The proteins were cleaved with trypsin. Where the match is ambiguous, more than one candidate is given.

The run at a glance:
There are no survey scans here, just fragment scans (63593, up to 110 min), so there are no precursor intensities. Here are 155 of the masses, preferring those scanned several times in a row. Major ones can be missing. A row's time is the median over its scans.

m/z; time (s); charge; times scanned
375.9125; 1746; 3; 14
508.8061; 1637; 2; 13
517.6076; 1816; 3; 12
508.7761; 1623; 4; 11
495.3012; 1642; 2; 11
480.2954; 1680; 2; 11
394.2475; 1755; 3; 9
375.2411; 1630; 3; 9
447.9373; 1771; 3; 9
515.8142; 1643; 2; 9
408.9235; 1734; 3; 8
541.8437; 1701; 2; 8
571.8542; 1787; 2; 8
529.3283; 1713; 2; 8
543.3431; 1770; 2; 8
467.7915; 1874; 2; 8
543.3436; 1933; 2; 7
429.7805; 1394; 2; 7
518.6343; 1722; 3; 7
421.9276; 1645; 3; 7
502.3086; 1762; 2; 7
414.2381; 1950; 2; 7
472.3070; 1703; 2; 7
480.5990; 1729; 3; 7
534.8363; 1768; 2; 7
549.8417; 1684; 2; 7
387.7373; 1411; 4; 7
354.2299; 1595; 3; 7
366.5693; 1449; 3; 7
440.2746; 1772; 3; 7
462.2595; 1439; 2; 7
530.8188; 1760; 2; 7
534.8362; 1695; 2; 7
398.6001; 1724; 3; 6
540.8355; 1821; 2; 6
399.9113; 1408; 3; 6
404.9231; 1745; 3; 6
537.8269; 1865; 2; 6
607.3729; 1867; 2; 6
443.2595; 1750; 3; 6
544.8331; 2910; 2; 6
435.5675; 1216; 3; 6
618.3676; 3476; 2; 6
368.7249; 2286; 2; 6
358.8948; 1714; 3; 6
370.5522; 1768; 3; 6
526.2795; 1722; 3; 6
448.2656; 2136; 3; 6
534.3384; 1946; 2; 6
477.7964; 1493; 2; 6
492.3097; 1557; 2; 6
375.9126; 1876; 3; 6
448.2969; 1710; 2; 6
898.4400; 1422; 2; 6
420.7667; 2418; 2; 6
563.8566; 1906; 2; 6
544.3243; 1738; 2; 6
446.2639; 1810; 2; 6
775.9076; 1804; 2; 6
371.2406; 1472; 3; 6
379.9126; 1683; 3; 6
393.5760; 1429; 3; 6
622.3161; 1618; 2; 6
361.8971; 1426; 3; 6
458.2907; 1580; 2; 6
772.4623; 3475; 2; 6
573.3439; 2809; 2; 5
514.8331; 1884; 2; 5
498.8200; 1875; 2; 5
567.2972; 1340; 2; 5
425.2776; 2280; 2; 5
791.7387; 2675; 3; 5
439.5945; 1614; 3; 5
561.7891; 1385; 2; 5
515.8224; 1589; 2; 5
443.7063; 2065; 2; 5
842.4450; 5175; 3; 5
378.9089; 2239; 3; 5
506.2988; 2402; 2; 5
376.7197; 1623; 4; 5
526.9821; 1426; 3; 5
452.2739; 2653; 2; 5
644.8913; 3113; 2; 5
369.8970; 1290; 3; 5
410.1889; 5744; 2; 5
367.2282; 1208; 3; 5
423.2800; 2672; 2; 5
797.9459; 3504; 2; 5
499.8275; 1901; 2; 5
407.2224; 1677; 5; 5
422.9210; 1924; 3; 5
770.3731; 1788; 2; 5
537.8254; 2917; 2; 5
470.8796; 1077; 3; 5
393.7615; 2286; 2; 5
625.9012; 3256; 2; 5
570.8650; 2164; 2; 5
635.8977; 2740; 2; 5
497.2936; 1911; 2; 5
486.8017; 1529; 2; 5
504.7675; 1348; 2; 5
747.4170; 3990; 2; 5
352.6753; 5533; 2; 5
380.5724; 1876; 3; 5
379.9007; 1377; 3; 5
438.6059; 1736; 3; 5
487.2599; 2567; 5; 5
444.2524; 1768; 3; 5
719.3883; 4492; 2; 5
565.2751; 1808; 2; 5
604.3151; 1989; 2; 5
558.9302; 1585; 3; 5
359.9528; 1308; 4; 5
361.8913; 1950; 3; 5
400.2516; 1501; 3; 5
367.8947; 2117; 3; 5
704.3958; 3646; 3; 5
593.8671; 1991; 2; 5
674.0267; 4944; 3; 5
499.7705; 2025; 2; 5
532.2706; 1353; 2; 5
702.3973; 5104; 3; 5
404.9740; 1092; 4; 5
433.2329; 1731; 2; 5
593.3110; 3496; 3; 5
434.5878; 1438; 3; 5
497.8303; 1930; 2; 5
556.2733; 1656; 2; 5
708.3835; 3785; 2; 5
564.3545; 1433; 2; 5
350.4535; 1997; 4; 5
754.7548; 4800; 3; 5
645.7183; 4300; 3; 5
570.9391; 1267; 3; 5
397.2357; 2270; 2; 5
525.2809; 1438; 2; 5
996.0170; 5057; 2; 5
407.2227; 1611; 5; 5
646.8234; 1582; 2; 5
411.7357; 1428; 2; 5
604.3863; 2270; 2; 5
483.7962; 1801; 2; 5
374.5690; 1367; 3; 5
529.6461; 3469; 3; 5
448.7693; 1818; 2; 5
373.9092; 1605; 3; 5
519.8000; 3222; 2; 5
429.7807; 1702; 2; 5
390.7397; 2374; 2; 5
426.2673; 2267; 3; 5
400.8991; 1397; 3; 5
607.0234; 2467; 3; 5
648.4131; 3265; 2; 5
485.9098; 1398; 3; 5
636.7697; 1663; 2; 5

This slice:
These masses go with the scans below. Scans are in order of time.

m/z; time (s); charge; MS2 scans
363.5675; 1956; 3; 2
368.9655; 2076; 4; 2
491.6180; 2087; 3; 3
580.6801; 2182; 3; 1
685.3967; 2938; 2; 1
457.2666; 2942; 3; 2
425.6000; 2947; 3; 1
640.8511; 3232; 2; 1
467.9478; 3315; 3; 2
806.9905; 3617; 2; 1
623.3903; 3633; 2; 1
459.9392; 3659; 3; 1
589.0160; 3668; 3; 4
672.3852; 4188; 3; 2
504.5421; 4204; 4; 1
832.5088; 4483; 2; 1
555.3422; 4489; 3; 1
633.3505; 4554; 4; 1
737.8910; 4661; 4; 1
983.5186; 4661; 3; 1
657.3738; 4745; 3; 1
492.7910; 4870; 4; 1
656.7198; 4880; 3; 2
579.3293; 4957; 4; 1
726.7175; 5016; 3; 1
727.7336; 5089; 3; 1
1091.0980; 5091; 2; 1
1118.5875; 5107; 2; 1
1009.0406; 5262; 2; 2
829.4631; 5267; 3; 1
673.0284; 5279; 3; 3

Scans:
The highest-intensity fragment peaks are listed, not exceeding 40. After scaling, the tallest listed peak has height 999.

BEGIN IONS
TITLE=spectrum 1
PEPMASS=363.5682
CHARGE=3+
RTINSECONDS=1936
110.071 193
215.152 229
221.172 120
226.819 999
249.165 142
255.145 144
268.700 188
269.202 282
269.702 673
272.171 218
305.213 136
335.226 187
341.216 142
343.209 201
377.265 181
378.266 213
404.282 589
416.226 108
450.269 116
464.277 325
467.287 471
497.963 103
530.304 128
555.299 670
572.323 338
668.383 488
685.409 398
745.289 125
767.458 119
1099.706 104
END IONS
Ranking: unknown

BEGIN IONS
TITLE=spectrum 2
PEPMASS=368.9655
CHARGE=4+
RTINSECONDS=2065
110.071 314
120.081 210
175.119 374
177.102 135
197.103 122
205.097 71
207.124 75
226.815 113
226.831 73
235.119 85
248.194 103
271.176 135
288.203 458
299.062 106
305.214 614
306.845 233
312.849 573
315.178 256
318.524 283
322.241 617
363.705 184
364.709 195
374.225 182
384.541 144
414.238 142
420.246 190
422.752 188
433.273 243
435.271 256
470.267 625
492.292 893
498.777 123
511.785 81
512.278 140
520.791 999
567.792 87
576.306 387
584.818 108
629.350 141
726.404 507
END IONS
Ranking:
* (+304.21)-QTGRPHGFLR, probability 99%
Explained peaks:
y_9^2	520.791
y_4	492.292
y_8^2	470.267
tag ion	305.214
y_6	726.404
y_2	288.203
y_1	175.119
immonium H	110.071
y_5^2	315.178
y_3	435.271
b_1	433.273
immonium F	120.081
parent-17^4	364.709
b_5^2	422.752
y_6^2	363.705
b_4^2	374.225
b_5-17^2	414.238
y_5	629.350
y_9-17^2	512.278
y_2-17	271.176
int. GF-28	177.102
b_8-17^2	584.818
int. PH	235.119
y_9-18^2	511.785
int. PH-28	207.124
int. GF	205.097

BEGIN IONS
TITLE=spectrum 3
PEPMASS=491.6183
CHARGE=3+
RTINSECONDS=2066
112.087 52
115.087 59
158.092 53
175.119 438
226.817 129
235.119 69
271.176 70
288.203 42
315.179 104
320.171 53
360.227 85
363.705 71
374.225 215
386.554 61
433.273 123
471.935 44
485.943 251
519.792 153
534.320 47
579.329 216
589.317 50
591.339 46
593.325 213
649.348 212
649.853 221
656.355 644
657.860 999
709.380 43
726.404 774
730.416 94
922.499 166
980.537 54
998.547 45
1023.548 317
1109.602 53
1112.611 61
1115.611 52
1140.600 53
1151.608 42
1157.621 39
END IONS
The same neutral mass as scan 2, in a different charge state and at about the same time. The peaks in common include that scan's b_1, b_4^2, y_1, y_2, y_5^2, y_6 and y_6^2.
Ranking:
* (+304.21)-QTGRPHGFLR, probability 99%
Explained peaks:
y_6	726.404
y_1	175.119
y_9-17	1023.548
parent-17^3	485.943
b_4^2	374.225
b_8^2	593.325
y_8-17	922.499
b_7^2	519.792
b_1	433.273
y_5^2	315.179
b_4-17	730.416
y_6^2	363.705
y_2-17	271.176
int. PH	235.119
y_1-17	158.092
immonium R-17	112.087
b_2	534.320
b_3	591.339
y_6-17	709.380
y_2	288.203

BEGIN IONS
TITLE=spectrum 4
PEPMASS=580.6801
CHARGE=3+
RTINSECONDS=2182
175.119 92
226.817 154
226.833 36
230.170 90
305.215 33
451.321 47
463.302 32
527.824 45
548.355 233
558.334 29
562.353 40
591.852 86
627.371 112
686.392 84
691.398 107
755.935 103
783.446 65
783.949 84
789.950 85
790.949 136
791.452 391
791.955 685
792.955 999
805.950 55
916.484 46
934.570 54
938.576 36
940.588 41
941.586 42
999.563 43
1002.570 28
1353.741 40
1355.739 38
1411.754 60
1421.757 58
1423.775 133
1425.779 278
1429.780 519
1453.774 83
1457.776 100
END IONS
Ranking:
* (+304.21)-SK(+304.21)TEQAQLAR, probability 90%
Explained peaks:
b_6^2	627.371
b_7^2	691.398
y_1	175.119
b_5^2	591.852
y_6	686.392
y_8	916.484
b_4^2	527.824
tag ion	305.215
b_3^2	463.302
y_5	558.334

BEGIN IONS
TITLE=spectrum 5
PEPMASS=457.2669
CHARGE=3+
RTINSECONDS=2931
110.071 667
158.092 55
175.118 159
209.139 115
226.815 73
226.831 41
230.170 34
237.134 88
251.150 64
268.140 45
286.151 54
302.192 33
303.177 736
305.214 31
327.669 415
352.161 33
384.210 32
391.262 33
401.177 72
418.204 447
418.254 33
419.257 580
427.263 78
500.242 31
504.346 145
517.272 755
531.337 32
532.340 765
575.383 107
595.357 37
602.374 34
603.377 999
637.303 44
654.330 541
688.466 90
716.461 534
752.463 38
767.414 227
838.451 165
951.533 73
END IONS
Ranking:
* (+304.21)-NLALHVDGAR, probability 99%
Explained peaks:
b_3	603.377
b_2	532.340
y_5	517.272
y_3	303.177
immonium H	110.071
b_1	419.257
y_6	654.330
b_4	716.461
y_4	418.204
y_6^2	327.669
y_7	767.414
y_8	838.451
y_1	175.118
a_2	504.346
int. HV-28	209.139
a_3	575.383
a_4	688.466
int. HV	237.134
b_5^2	427.263
y_9	951.533
y_4-17	401.177
int. LH	251.150
y_1-17	158.092
y_3-17	286.151
y_6-17	637.303
a_1	391.262
int. HVD	352.161
b_5-18^2	418.254
y_7^2	384.210
y_5-17	500.242
tag ion	305.214

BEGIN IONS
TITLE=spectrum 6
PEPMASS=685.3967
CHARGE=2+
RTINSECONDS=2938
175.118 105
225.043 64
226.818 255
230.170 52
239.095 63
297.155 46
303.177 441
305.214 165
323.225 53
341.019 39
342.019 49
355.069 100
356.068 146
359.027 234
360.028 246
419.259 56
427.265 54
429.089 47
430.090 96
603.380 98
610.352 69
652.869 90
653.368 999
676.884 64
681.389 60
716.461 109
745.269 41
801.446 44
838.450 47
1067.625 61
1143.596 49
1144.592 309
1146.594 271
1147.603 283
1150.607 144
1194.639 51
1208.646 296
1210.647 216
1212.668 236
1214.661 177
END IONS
Same neutral mass as scan 5, at another charge and at about the same time. The peaks in common include scan 5's b_1, b_3, b_4, b_5^2, y_1, y_3 and y_8.
Ranking:
* (+304.21)-NLALHVDGAR, probability 99%
Explained peaks:
y_3	303.177
tag ion	305.214
b_4	716.461
y_1	175.118
b_3	603.380
parent-17^2	676.884
b_7	1067.625
b_1	419.259
b_5^2	427.265
y_8	838.450

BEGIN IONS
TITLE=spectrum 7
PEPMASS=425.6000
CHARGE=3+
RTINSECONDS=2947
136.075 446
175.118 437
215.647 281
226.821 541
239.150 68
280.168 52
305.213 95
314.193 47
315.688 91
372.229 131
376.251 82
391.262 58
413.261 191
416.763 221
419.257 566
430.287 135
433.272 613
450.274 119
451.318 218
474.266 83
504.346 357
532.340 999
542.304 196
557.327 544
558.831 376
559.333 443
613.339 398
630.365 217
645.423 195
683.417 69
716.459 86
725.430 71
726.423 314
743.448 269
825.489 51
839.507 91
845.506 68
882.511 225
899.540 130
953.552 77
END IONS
Ranking:
* (+304.21)-AGVLAEVRR, probability 99%
Explained peaks:
b_3	532.340
b_2	433.272
y_4	559.333
y_1	175.118
y_5-17	613.339
a_3	504.346
y_6-17	726.423
y_3^2	215.647
y_6	743.448
y_8-17	882.511
y_5	630.365
y_4-17	542.304
b_4	645.423
y_3-17	413.261
y_3	430.287
y_6^2	372.229
y_8	899.540
y_8^2	450.274
tag ion	305.213
y_5^2	315.688
b_5	716.459
b_1	376.251
b_6	845.506
y_4^2	280.168
y_7-17	825.489
y_2-17	314.193

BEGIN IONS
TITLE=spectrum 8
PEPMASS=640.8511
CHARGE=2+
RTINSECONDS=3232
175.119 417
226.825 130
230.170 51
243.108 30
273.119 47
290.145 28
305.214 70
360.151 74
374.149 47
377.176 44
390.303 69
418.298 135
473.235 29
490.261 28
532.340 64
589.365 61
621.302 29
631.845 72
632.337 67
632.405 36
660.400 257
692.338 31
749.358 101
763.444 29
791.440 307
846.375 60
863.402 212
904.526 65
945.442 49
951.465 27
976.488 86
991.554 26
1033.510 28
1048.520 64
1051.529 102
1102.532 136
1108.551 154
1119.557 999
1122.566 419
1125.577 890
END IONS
Ranking:
* (+304.21)-LNGAMISDR, probability 99%
Explained peaks:
y_1	175.119
b_5	791.440
b_4	660.400
y_8	863.402
b_1	418.298
y_7	749.358
y_3-17	360.151
parent-18^2	631.845
tag ion	305.214
a_1	390.303
parent-17^2	632.337
b_6	904.526
b_2	532.340
b_3	589.365
y_8-17	846.375
y_2-17	273.119
int. NGAM	374.149
y_3	377.176
a_4	632.405
y_6	692.338
int. NGA	243.108
y_4-17	473.235
y_5	621.302
a_5	763.444
y_2	290.145
y_4	490.261
b_7	991.554

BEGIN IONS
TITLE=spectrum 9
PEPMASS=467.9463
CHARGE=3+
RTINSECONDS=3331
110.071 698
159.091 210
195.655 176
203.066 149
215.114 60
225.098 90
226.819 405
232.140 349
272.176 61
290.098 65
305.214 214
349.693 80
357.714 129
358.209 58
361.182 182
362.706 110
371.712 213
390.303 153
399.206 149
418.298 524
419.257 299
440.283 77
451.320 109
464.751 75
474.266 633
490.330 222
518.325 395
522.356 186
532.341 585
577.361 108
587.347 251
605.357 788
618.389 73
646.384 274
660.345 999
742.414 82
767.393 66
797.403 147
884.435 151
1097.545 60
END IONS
Ranking:
* (+304.21)-LM(+15.99)DSIAK(+304.21), probability 90%
Explained peaks:
b_1	418.298
y_5^2	419.257
tag ion	305.214
y_2	522.356
a_1	390.303
y_1	451.320
b_4	767.393
Probably mixed in: (+304.21)-GGVSHWLEGR, 3+, precursor 467.92. Ions: y_2 232.140, y_3 361.182, y_4 474.266, b_3 518.325, b_4 605.357, y_5 660.345, b_5 742.414, y_6 797.403, y_7 884.435

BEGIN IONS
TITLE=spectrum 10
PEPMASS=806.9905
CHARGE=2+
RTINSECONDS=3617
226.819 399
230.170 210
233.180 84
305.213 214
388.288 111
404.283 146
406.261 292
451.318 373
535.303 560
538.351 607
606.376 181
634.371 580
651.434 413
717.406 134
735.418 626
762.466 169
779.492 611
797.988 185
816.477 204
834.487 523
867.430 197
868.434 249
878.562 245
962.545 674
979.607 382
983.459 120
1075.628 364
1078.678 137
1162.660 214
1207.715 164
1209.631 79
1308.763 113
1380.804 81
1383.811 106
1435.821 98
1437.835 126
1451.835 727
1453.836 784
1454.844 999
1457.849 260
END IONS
Ranking:
* (+304.21)-TEVTVQLSK(+304.21), probability 99%
Explained peaks:
b_6	962.545
b_4	735.418
y_4	779.492
y_2	538.351
b_3	634.371
b_2	535.303
b_5	834.487
y_3	651.434
y_6	979.607
y_1	451.318
b_7	1075.628
b_1	406.261
y_5	878.562
tag ion	305.213
b_8	1162.660
b_5-18	816.477
parent-18^2	797.988
a_3	606.376
y_4-17	762.466
y_8	1207.715
y_7	1078.678
b_4-18	717.406

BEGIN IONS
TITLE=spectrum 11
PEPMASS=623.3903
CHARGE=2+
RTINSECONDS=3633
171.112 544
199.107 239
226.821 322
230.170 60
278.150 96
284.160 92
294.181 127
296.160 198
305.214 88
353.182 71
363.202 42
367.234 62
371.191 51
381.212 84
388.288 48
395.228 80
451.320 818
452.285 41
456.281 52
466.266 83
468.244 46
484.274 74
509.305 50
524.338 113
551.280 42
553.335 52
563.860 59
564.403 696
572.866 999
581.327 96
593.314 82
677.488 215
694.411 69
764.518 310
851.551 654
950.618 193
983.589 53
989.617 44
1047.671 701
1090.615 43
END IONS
Ranking:
* TPPVSSLIK(+304.21), probability 99%
Explained peaks:
y_8^2	572.866
y_1	451.320
y_7	1047.671
y_2	564.403
y_5	851.551
a_2	171.112
y_4	764.518
b_2	199.107
y_3	677.488
b_3	296.160
y_6	950.618
int. PPV	294.181
y_7^2	524.338
b_3-18	278.150
int. PPVSSL	581.327
int. PVS	284.160
tag ion	305.214
int. PPVS	381.212
b_4	395.228
int. PVSSL	484.274
a_4	367.234
y_8-18^2	563.860
int. PVSS	371.191
int. PPVSS	468.244
b_6-18	551.280

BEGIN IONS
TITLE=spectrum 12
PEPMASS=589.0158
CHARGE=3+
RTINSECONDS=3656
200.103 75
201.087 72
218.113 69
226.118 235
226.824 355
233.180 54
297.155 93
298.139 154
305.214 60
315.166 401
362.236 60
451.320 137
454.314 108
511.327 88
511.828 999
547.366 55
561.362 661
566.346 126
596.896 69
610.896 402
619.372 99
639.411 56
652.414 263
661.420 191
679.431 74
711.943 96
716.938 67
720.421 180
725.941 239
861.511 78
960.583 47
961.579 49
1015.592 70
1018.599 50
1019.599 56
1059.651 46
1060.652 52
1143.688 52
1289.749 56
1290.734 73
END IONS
Ranking:
* (+304.21)-GIK(+304.21)DVVTQ(+0.98)PQA, probability 99%
Explained peaks:
b_4^2	511.828
b_5^2	561.362
b_6^2	610.896
y_3	315.166
b_7-18^2	652.414
b_8^2	725.941
int. PQ	226.118
b_7^2	661.420
y_3-17	298.139
b_3^2	454.314
y_3-18	297.155
y_2-18	200.103
y_2-17	201.087
y_2	218.113
b_8-18^2	716.938
b_1	362.236
tag ion	305.214

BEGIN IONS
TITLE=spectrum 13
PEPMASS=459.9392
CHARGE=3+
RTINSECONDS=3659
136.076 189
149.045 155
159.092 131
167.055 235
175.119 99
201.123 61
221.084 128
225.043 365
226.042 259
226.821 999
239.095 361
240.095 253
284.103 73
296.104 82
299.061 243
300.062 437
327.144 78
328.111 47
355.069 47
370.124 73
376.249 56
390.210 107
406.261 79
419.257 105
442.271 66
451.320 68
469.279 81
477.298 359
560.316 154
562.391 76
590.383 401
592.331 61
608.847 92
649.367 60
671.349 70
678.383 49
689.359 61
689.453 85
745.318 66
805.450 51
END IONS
Ranking: unknown

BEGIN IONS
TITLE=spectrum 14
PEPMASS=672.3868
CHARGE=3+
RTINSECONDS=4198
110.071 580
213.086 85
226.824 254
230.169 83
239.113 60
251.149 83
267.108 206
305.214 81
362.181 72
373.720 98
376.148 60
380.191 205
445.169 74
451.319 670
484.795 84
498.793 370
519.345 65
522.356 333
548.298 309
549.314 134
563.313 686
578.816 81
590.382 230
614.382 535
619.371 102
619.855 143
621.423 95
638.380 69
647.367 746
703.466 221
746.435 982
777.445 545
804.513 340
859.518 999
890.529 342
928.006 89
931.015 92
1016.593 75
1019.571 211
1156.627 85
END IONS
Ranking:
* (+304.21)-GGEVVLHEIYYK(+304.21), probability 99%
Explained peaks:
b_6	859.518
b_5	746.435
b_4	647.367
b_8^2	563.313
y_1	451.319
immonium H	110.071
y_3	777.445
y_2	614.382
b_7^2	498.793
y_4	890.529
b_3	548.298
y_5	1019.571
int. HE	267.108
int. LHE	380.191
b_9^2	619.855
a_4	619.371
y_6	1156.627
int. LH	251.149
tag ion	305.214
y_6^2	578.816
int. LHE-18	362.181
int. HE-28	239.113

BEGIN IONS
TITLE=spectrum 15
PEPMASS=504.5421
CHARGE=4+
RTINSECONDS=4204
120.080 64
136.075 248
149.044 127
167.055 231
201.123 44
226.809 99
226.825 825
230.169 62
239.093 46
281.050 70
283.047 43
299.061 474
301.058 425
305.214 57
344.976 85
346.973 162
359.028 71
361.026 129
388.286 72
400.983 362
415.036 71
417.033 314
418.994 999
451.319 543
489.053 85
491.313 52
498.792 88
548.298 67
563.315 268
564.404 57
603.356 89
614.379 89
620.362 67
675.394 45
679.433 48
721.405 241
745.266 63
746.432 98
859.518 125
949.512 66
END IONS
Same neutral mass as scan 14, at another charge and at about the same time. Shared peaks include that scan's b_3, b_5, b_6, b_7^2, b_8^2, y_1 and y_2.
Ranking:
* (+304.21)-GGEVVLHEIYYK(+304.21), probability 99%
Explained peaks:
y_1	451.319
b_8^2	563.315
immonium Y	136.075
b_6	859.518
b_5	746.432
y_2	614.379
b_7^2	498.792
b_3	548.298
tag ion	305.214

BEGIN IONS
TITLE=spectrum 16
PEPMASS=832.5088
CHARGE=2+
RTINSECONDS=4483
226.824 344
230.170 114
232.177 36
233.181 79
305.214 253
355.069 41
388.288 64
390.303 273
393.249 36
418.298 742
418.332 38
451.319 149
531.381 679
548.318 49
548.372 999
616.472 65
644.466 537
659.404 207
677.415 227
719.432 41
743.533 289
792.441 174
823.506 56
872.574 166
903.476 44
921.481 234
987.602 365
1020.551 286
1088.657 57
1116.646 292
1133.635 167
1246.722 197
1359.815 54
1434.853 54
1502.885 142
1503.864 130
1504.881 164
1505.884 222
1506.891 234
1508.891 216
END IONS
Ranking:
* (+304.21)-ILIVEDEPK(+304.21), probability 99%
Explained peaks:
y_2	548.372
b_1	418.298
b_2	531.381
b_3	644.466
b_6	987.602
b_7	1116.646
b_4	743.533
y_6	1020.551
a_1	390.303
tag ion	305.214
y_5	921.481
y_3	677.415
y_3-18	659.404
y_8	1246.722
y_4	792.441
y_7	1133.635
b_5	872.574
y_1	451.319
a_3	616.472
a_7	1088.657
parent-18^2	823.506
y_5-18	903.476

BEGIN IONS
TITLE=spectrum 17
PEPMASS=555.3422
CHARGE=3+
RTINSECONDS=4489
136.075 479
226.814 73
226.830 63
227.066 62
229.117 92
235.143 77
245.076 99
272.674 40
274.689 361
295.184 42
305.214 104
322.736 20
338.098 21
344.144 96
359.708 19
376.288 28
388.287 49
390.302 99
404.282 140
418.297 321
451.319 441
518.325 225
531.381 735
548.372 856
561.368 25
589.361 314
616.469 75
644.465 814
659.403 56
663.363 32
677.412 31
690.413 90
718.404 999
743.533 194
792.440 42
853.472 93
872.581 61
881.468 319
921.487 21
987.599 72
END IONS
The same neutral mass as scan 16, in a different charge state and at about the same time. The peaks in common include that scan's b_4, b_5, b_6, y_1, y_2, y_3, y_4 and y_5.
Ranking:
* (+304.21)-ILIVEDEPK(+304.21), probability 99%
Explained peaks:
y_2	548.372
b_3	644.465
b_2	531.381
y_1	451.319
y_2^2	274.689
b_1	418.297
b_4	743.533
tag ion	305.214
int. ED	245.076
a_1	390.302
int. VED	344.144
int. VE	229.117
a_3	616.469
b_6	987.599
int. ED-18	227.066
b_5	872.581
y_3-18	659.403
y_4	792.440
y_3	677.412
y_5	921.487

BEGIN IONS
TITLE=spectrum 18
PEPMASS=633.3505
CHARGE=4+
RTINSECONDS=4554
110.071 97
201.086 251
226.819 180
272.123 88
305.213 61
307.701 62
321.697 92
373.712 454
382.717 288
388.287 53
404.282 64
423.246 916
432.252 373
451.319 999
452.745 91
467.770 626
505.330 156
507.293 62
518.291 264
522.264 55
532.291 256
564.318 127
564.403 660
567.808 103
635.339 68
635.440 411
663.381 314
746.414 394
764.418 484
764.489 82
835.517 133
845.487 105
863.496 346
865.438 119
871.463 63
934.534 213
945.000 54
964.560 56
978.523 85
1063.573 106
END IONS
Ranking:
* (+304.21)-VTHFDK(+304.21)TDITELEAFR, probability 90%
Explained peaks:
b_8^3	518.291
b_2	505.330
y_7	865.438
immonium H	110.071
b_3^2	321.697
b_5^2	452.745
y_8	978.523
b_1	404.282
y_12^2	871.463
tag ion	305.213
y_4	522.264
y_13^2	945.000

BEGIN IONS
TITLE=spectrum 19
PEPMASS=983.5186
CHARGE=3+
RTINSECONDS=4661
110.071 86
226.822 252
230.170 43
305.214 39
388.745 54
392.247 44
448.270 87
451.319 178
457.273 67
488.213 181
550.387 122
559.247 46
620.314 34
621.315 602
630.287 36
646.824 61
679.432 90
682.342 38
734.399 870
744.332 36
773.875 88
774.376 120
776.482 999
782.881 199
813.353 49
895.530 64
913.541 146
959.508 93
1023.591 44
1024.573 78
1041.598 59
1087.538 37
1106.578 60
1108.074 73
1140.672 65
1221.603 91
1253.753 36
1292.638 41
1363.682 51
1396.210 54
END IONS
Ranking:
* (+304.21)-SNDIPGAFDAANSMLVQHPEVK(+304.21), probability 99%
Explained peaks:
y_4	776.482
b_4	734.399
b_3	621.315
int. PGAFD	488.213
y_1	451.319
y_5	913.541
y_2	550.387
b_7	959.508
b_9	1221.603
y_3	679.432
y_5-18^2	448.270
immonium H	110.071
y_6-17	1024.573
y_18^2	1108.074
y_5^2	457.273
y_7	1140.672
y_5-18	895.530
b_8	1106.578
y_6	1041.598
y_4^2	388.745
b_11	1363.682
int. PGAFDA	559.247
b_1	392.247
y_6-18	1023.591
b_10	1292.638
tag ion	305.214
y_8	1253.753

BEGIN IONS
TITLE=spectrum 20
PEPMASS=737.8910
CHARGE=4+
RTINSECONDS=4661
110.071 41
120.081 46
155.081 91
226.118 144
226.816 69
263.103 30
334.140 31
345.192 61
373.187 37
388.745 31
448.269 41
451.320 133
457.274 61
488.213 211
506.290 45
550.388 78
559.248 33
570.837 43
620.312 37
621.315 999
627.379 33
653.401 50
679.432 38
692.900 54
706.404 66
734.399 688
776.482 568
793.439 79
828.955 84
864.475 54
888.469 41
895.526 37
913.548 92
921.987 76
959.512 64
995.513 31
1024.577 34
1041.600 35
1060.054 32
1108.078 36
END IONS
Same neutral mass as scan 19, in a different charge state and at about the same time. Shared peaks include that scan's y_2, y_3, y_4, y_4^2, y_5, y_5^2, y_6 and y_18^2.
Ranking:
* (+304.21)-SNDIPGAFDAANSMLVQHPEVK(+304.21), probability 99%
Explained peaks:
b_3	621.315
b_4	734.399
y_4	776.482
int. PGAFD	488.213
int. PGA	226.118
y_1	451.320
y_5	913.548
int. PG	155.081
y_12^2	828.955
y_11^2	793.439
y_2	550.388
y_14^2	921.987
a_4	706.404
b_7	959.512
y_5^2	457.274
y_9^2	692.900
y_13^2	864.475
immonium F	120.081
b_2	506.290
y_7^2	570.837
b_6	888.469
y_5-18^2	448.269
immonium H	110.071
y_3	679.432
int. PGAF	373.187
y_5-18	895.526
y_18^2	1108.078
y_6	1041.600
y_6-17	1024.577
y_8^2	627.379
int. PGAFDA	559.248
y_15^2	995.513
y_4^2	388.745
int. AFD	334.140
int. FD	263.103

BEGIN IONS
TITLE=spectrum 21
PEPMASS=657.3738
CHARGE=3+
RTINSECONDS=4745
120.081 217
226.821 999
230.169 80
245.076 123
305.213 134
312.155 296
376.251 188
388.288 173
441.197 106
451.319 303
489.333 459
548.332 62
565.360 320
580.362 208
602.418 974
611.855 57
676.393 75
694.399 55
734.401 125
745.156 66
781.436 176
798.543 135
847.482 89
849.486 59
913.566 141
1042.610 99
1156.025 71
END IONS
Ranking:
* (+304.21)-AILPVDEFSENK(+304.21), probability 99%
Explained peaks:
b_3	602.418
b_2	489.333
y_2	565.360
y_1	451.319
int. PVD	312.155
immonium F	120.081
b_1	376.251
y_4	781.436
b_6	913.566
b_5	798.543
tag ion	305.213
int. DE	245.076
int. PVDE	441.197
b_7	1042.610
y_3-18	676.393
y_2-17	548.332
y_3	694.399

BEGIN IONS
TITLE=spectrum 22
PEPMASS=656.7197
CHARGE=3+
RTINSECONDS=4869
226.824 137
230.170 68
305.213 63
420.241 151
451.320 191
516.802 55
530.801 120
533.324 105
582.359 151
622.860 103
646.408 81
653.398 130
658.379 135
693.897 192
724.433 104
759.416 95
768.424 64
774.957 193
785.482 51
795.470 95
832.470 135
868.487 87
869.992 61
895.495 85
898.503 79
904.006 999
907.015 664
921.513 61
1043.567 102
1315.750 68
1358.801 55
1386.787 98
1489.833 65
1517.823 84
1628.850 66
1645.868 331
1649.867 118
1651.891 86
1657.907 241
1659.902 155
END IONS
Ranking:
* (+304.21)-DIIREELAAAMK(+304.21), probability 99%
Explained peaks:
y_11^2	774.957
b_10^2	693.897
y_1	451.320
y_2	582.359
b_1	420.241
b_9^2	658.379
y_3	653.398
b_6^2	530.801
b_2	533.324
y_4	724.433
b_8^2	622.860
b_6-17	1043.567
b_10	1386.787
b_11^2	759.416
y_5	795.470
b_11	1517.823
b_3	646.408
b_9	1315.750
a_11	1489.833
tag ion	305.213
a_10	1358.801
b_4-17	785.482

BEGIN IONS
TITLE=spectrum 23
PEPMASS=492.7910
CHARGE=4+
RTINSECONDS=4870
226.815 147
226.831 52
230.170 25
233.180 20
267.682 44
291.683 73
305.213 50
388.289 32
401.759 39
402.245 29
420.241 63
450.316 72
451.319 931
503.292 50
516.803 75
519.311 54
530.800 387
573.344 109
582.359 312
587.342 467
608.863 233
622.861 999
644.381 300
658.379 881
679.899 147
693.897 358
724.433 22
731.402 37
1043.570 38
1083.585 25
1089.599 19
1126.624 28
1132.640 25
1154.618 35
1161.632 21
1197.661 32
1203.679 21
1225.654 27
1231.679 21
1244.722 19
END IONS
The same neutral mass as scan 22, in a different charge state and at about the same time. Shared peaks include scan 22's b_1, b_6^2, b_8^2, b_9^2, b_10^2, y_1, y_2 and y_4.
Ranking:
* (+304.21)-DIIREELAAAMK(+304.21), probability 99%
Explained peaks:
b_8^2	622.861
y_1	451.319
b_9^2	658.379
b_7^2	587.342
b_6^2	530.800
b_10^2	693.897
y_2	582.359
y_2^2	291.683
b_1	420.241
tag ion	305.213
b_4^2	401.759
b_6-17	1043.570
y_4	724.433
b_8	1244.722

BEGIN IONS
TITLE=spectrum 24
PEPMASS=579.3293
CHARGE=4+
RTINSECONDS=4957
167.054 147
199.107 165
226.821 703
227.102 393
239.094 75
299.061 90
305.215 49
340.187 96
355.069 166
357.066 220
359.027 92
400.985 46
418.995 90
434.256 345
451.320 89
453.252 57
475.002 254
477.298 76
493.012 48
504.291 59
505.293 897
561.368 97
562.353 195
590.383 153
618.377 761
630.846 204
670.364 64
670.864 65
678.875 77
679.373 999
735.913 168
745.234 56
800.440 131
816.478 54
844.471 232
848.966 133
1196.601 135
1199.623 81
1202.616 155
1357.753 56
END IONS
Ranking:
* (+304.21)-EAIPELPTFEEFRK(+304.21), probability 99%
Explained peaks:
y_8^2	679.373
b_2	505.293
b_3	618.377
int. PE	227.102
b_1	434.256
b_5	844.471
y_7^2	630.846
y_9^2	735.913
int. PT	199.107
a_3	590.383
y_11^2	848.966
y_10^2	800.440
int. IPE	340.187
y_1	451.320
a_2	477.298
y_8-17^2	670.864
y_8-18^2	670.364
y_8^3	453.252
y_8	1357.753
a_5	816.478
tag ion	305.215

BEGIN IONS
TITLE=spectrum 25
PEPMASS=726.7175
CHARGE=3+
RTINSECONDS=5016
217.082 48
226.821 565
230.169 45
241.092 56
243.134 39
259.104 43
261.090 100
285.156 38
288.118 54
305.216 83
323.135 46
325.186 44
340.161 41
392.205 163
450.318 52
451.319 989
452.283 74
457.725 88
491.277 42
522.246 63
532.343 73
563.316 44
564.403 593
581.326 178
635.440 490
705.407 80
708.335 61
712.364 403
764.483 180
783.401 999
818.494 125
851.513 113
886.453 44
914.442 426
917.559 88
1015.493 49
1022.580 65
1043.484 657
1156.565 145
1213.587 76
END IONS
Ranking:
* (+304.21)-FEMAMELGNSEAIK(+304.21), probability 99%
Explained peaks:
b_4	783.401
y_1	451.319
b_6	1043.484
y_2	564.403
y_3	635.440
b_5	914.442
b_3	712.364
y_4	764.483
b_2	581.326
b_7	1156.565
y_5	851.513
int. EM	261.090
tag ion	305.216
b_8	1213.587
b_1	452.283
y_7	1022.580
int. GNS-18	241.092
int. SEA	288.118
a_6	1015.493
int. SE	217.082
b_2-18	563.316
a_5	886.453
int. GNS	259.104
int. EL	243.134
int. LGN	285.156

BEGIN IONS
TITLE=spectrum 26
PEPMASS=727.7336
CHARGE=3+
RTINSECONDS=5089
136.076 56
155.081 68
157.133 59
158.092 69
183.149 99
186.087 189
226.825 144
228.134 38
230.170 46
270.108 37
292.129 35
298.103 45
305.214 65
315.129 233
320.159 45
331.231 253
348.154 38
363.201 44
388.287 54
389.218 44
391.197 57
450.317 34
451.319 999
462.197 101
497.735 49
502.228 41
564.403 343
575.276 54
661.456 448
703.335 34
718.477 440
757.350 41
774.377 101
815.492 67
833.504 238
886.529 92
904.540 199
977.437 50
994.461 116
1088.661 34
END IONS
Ranking:
* NAEFLQAYGVAIADGPLK(+304.21), probability 99%
Explained peaks:
y_1	451.319
y_3	661.456
y_4	718.477
y_2	564.403
y_3^2	331.231
y_5	833.504
b_3	315.129
y_6	904.540
b_2	186.087
b_9	994.461
b_7	774.377
b_4	462.197
y_6-18	886.529
a_2	158.092
int. GP	155.081
y_5-18	815.492
tag ion	305.214
int. AYGV	391.197
immonium Y	136.076
b_5	575.276
b_9-17	977.437
int. YGV	320.159
b_3-17	298.103
int. FLQ	389.218
b_7-17	757.350
int. AEF	348.154
int. GVA	228.134
int. DGP	270.108
int. AYG	292.129
b_6	703.335
y_8	1088.661

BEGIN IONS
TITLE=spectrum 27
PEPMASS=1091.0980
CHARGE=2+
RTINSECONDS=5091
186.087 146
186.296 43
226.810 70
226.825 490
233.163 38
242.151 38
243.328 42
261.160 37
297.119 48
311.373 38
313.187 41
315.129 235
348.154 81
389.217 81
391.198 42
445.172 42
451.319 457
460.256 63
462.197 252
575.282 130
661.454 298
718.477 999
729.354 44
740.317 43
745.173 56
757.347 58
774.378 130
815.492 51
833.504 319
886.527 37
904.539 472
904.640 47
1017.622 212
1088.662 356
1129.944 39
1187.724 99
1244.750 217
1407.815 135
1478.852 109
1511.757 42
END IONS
The same neutral mass as scan 26, in a different charge state and at about the same time. Shared peaks include that scan's b_5, b_7, y_1, y_3, y_4, y_5, y_6 and y_8.
Ranking:
* NAEFLQAYGVAIADGPLK(+304.21), probability 99%
Explained peaks:
y_4	718.477
y_6	904.539
y_1	451.319
y_8	1088.662
y_5	833.504
y_3	661.454
b_4	462.197
b_3	315.129
y_10	1244.750
y_7	1017.622
b_2	186.087
y_11	1407.815
b_7	774.378
b_5	575.282
y_12	1478.852
y_9	1187.724
int. FLQ	389.217
int. AEF	348.154
int. FLQA	460.256
b_7-17	757.347
y_5-18	815.492
b_3-18	297.119
b_4-17	445.172
int. AYGV	391.198
int. LQA	313.187
int. LQ	242.151
int. FL-28	233.163
int. FL	261.160
y_6-18	886.527

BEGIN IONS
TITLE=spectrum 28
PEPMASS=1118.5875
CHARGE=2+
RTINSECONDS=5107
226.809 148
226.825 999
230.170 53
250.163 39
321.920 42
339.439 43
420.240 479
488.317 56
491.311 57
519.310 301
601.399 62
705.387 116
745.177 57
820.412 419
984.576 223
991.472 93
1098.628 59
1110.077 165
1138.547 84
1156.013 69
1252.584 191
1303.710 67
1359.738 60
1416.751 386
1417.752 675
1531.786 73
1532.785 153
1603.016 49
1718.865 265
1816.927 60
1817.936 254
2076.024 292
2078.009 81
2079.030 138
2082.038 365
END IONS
Ranking:
* (+304.21)-DVWDGGGFNPNATLTVLR, probability 99%
Explained peaks:
b_1	420.240
b_4	820.412
y_14	1416.751
b_2	519.310
y_9	984.576
b_9	1252.584
parent-17^2	1110.077
b_3	705.387
b_7	991.472
b_8	1138.547
y_15	1531.786
y_5	601.399
y_13	1359.738
y_17	1816.927
y_10	1098.628
a_2	491.311
y_4	488.317

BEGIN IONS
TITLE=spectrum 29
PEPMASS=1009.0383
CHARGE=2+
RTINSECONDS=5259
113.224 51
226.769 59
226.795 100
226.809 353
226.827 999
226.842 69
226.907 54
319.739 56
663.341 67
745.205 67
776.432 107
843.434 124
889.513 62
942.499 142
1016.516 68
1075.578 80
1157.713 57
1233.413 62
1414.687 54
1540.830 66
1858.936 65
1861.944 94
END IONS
Ranking:
* (+304.21)-GDWLLADVPPEPFTR, probability 90%
Explained peaks:
y_8	942.499
y_7	843.434
b_4	776.432
b_7	1075.578
b_3	663.341
y_13	1540.830
b_5	889.513

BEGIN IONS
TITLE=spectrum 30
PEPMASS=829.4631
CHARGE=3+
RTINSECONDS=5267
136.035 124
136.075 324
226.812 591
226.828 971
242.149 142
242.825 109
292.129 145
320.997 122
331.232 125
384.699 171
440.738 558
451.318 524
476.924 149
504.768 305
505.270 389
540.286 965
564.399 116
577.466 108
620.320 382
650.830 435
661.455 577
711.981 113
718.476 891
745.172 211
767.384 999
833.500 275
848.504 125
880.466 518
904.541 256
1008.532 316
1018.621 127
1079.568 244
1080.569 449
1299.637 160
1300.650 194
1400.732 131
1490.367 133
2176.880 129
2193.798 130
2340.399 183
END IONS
Relative to scan 27, this peptide measures about 305.19 Da heavier. Recurring here: scan 27's y_1, y_3, y_4, y_5 and y_6. Moved by the same mass: scan 27's b_3 to 620.320, b_4 to 767.384, b_5 to 880.466, b_7 to 1079.568.
Ranking:
* (+304.21)-N(+0.98)AEFLQAYGVAIADGPLK(+304.21), probability 95%
Explained peaks:
b_4	767.384
y_4	718.476
y_3	661.455
y_1	451.318
b_5	880.466
b_3	620.320
immonium Y	136.075
b_6	1008.532
y_5	833.500
y_6	904.541
b_7	1079.568
b_9 iso1	1300.650
b_9	1299.637
int. AYG	292.129
int. LQ	242.149
y_3^2	331.232
y_2	564.399

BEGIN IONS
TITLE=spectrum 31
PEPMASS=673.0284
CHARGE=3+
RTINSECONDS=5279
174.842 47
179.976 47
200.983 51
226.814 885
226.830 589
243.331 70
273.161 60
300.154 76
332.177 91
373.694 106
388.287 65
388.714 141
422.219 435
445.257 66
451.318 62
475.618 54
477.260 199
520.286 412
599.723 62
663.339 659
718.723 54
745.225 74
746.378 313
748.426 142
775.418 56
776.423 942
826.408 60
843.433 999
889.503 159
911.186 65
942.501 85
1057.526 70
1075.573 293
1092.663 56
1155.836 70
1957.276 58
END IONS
The same neutral mass as scan 29, at another charge and at about the same time. Shared peaks include scan 29's b_3, b_4, b_5, b_7, y_7 and y_8.
Ranking:
* (+304.21)-GDWLLADVPPEPFTR, probability 99%
Explained peaks:
y_7	843.433
b_4	776.423
b_3	663.339
y_7^2	422.219
y_4	520.286
y_6	746.378
b_7	1075.573
b_2	477.260
b_5	889.503
a_4	748.426
y_6^2	373.694
y_8	942.501
int. LAD	300.154
y_9	1057.526
y_7-17	826.408

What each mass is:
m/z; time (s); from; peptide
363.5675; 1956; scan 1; unknown
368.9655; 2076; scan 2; (+304.21)-QTGRPHGFLR
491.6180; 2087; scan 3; (+304.21)-QTGRPHGFLR
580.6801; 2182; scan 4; (+304.21)-SK(+304.21)TEQAQLAR
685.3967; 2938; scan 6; (+304.21)-NLALHVDGAR
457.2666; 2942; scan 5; (+304.21)-NLALHVDGAR
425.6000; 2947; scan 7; (+304.21)-AGVLAEVRR
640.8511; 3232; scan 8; (+304.21)-LNGAMISDR
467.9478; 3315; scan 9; (+304.21)-LM(+15.99)DSIAK(+304.21)
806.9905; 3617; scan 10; (+304.21)-TEVTVQLSK(+304.21)
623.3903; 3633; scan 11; TPPVSSLIK(+304.21)
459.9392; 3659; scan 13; unknown
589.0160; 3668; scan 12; (+304.21)-GIK(+304.21)DVVTQ(+0.98)PQA
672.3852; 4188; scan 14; (+304.21)-GGEVVLHEIYYK(+304.21)
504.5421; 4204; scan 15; (+304.21)-GGEVVLHEIYYK(+304.21)
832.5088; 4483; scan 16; (+304.21)-ILIVEDEPK(+304.21)
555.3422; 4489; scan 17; (+304.21)-ILIVEDEPK(+304.21)
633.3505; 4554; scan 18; (+304.21)-VTHFDK(+304.21)TDITELEAFR
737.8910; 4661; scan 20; (+304.21)-SNDIPGAFDAANSMLVQHPEVK(+304.21)
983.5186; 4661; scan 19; (+304.21)-SNDIPGAFDAANSMLVQHPEVK(+304.21)
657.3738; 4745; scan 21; (+304.21)-AILPVDEFSENK(+304.21)
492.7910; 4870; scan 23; (+304.21)-DIIREELAAAMK(+304.21)
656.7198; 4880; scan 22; (+304.21)-DIIREELAAAMK(+304.21)
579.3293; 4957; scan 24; (+304.21)-EAIPELPTFEEFRK(+304.21)
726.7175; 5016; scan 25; (+304.21)-FEMAMELGNSEAIK(+304.21)
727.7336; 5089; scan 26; NAEFLQAYGVAIADGPLK(+304.21)
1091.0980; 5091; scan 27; NAEFLQAYGVAIADGPLK(+304.21)
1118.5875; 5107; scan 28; (+304.21)-DVWDGGGFNPNATLTVLR
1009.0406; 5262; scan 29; (+304.21)-GDWLLADVPPEPFTR
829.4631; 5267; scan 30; (+304.21)-N(+0.98)AEFLQAYGVAIADGPLK(+304.21)
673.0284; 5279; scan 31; (+304.21)-GDWLLADVPPEPFTR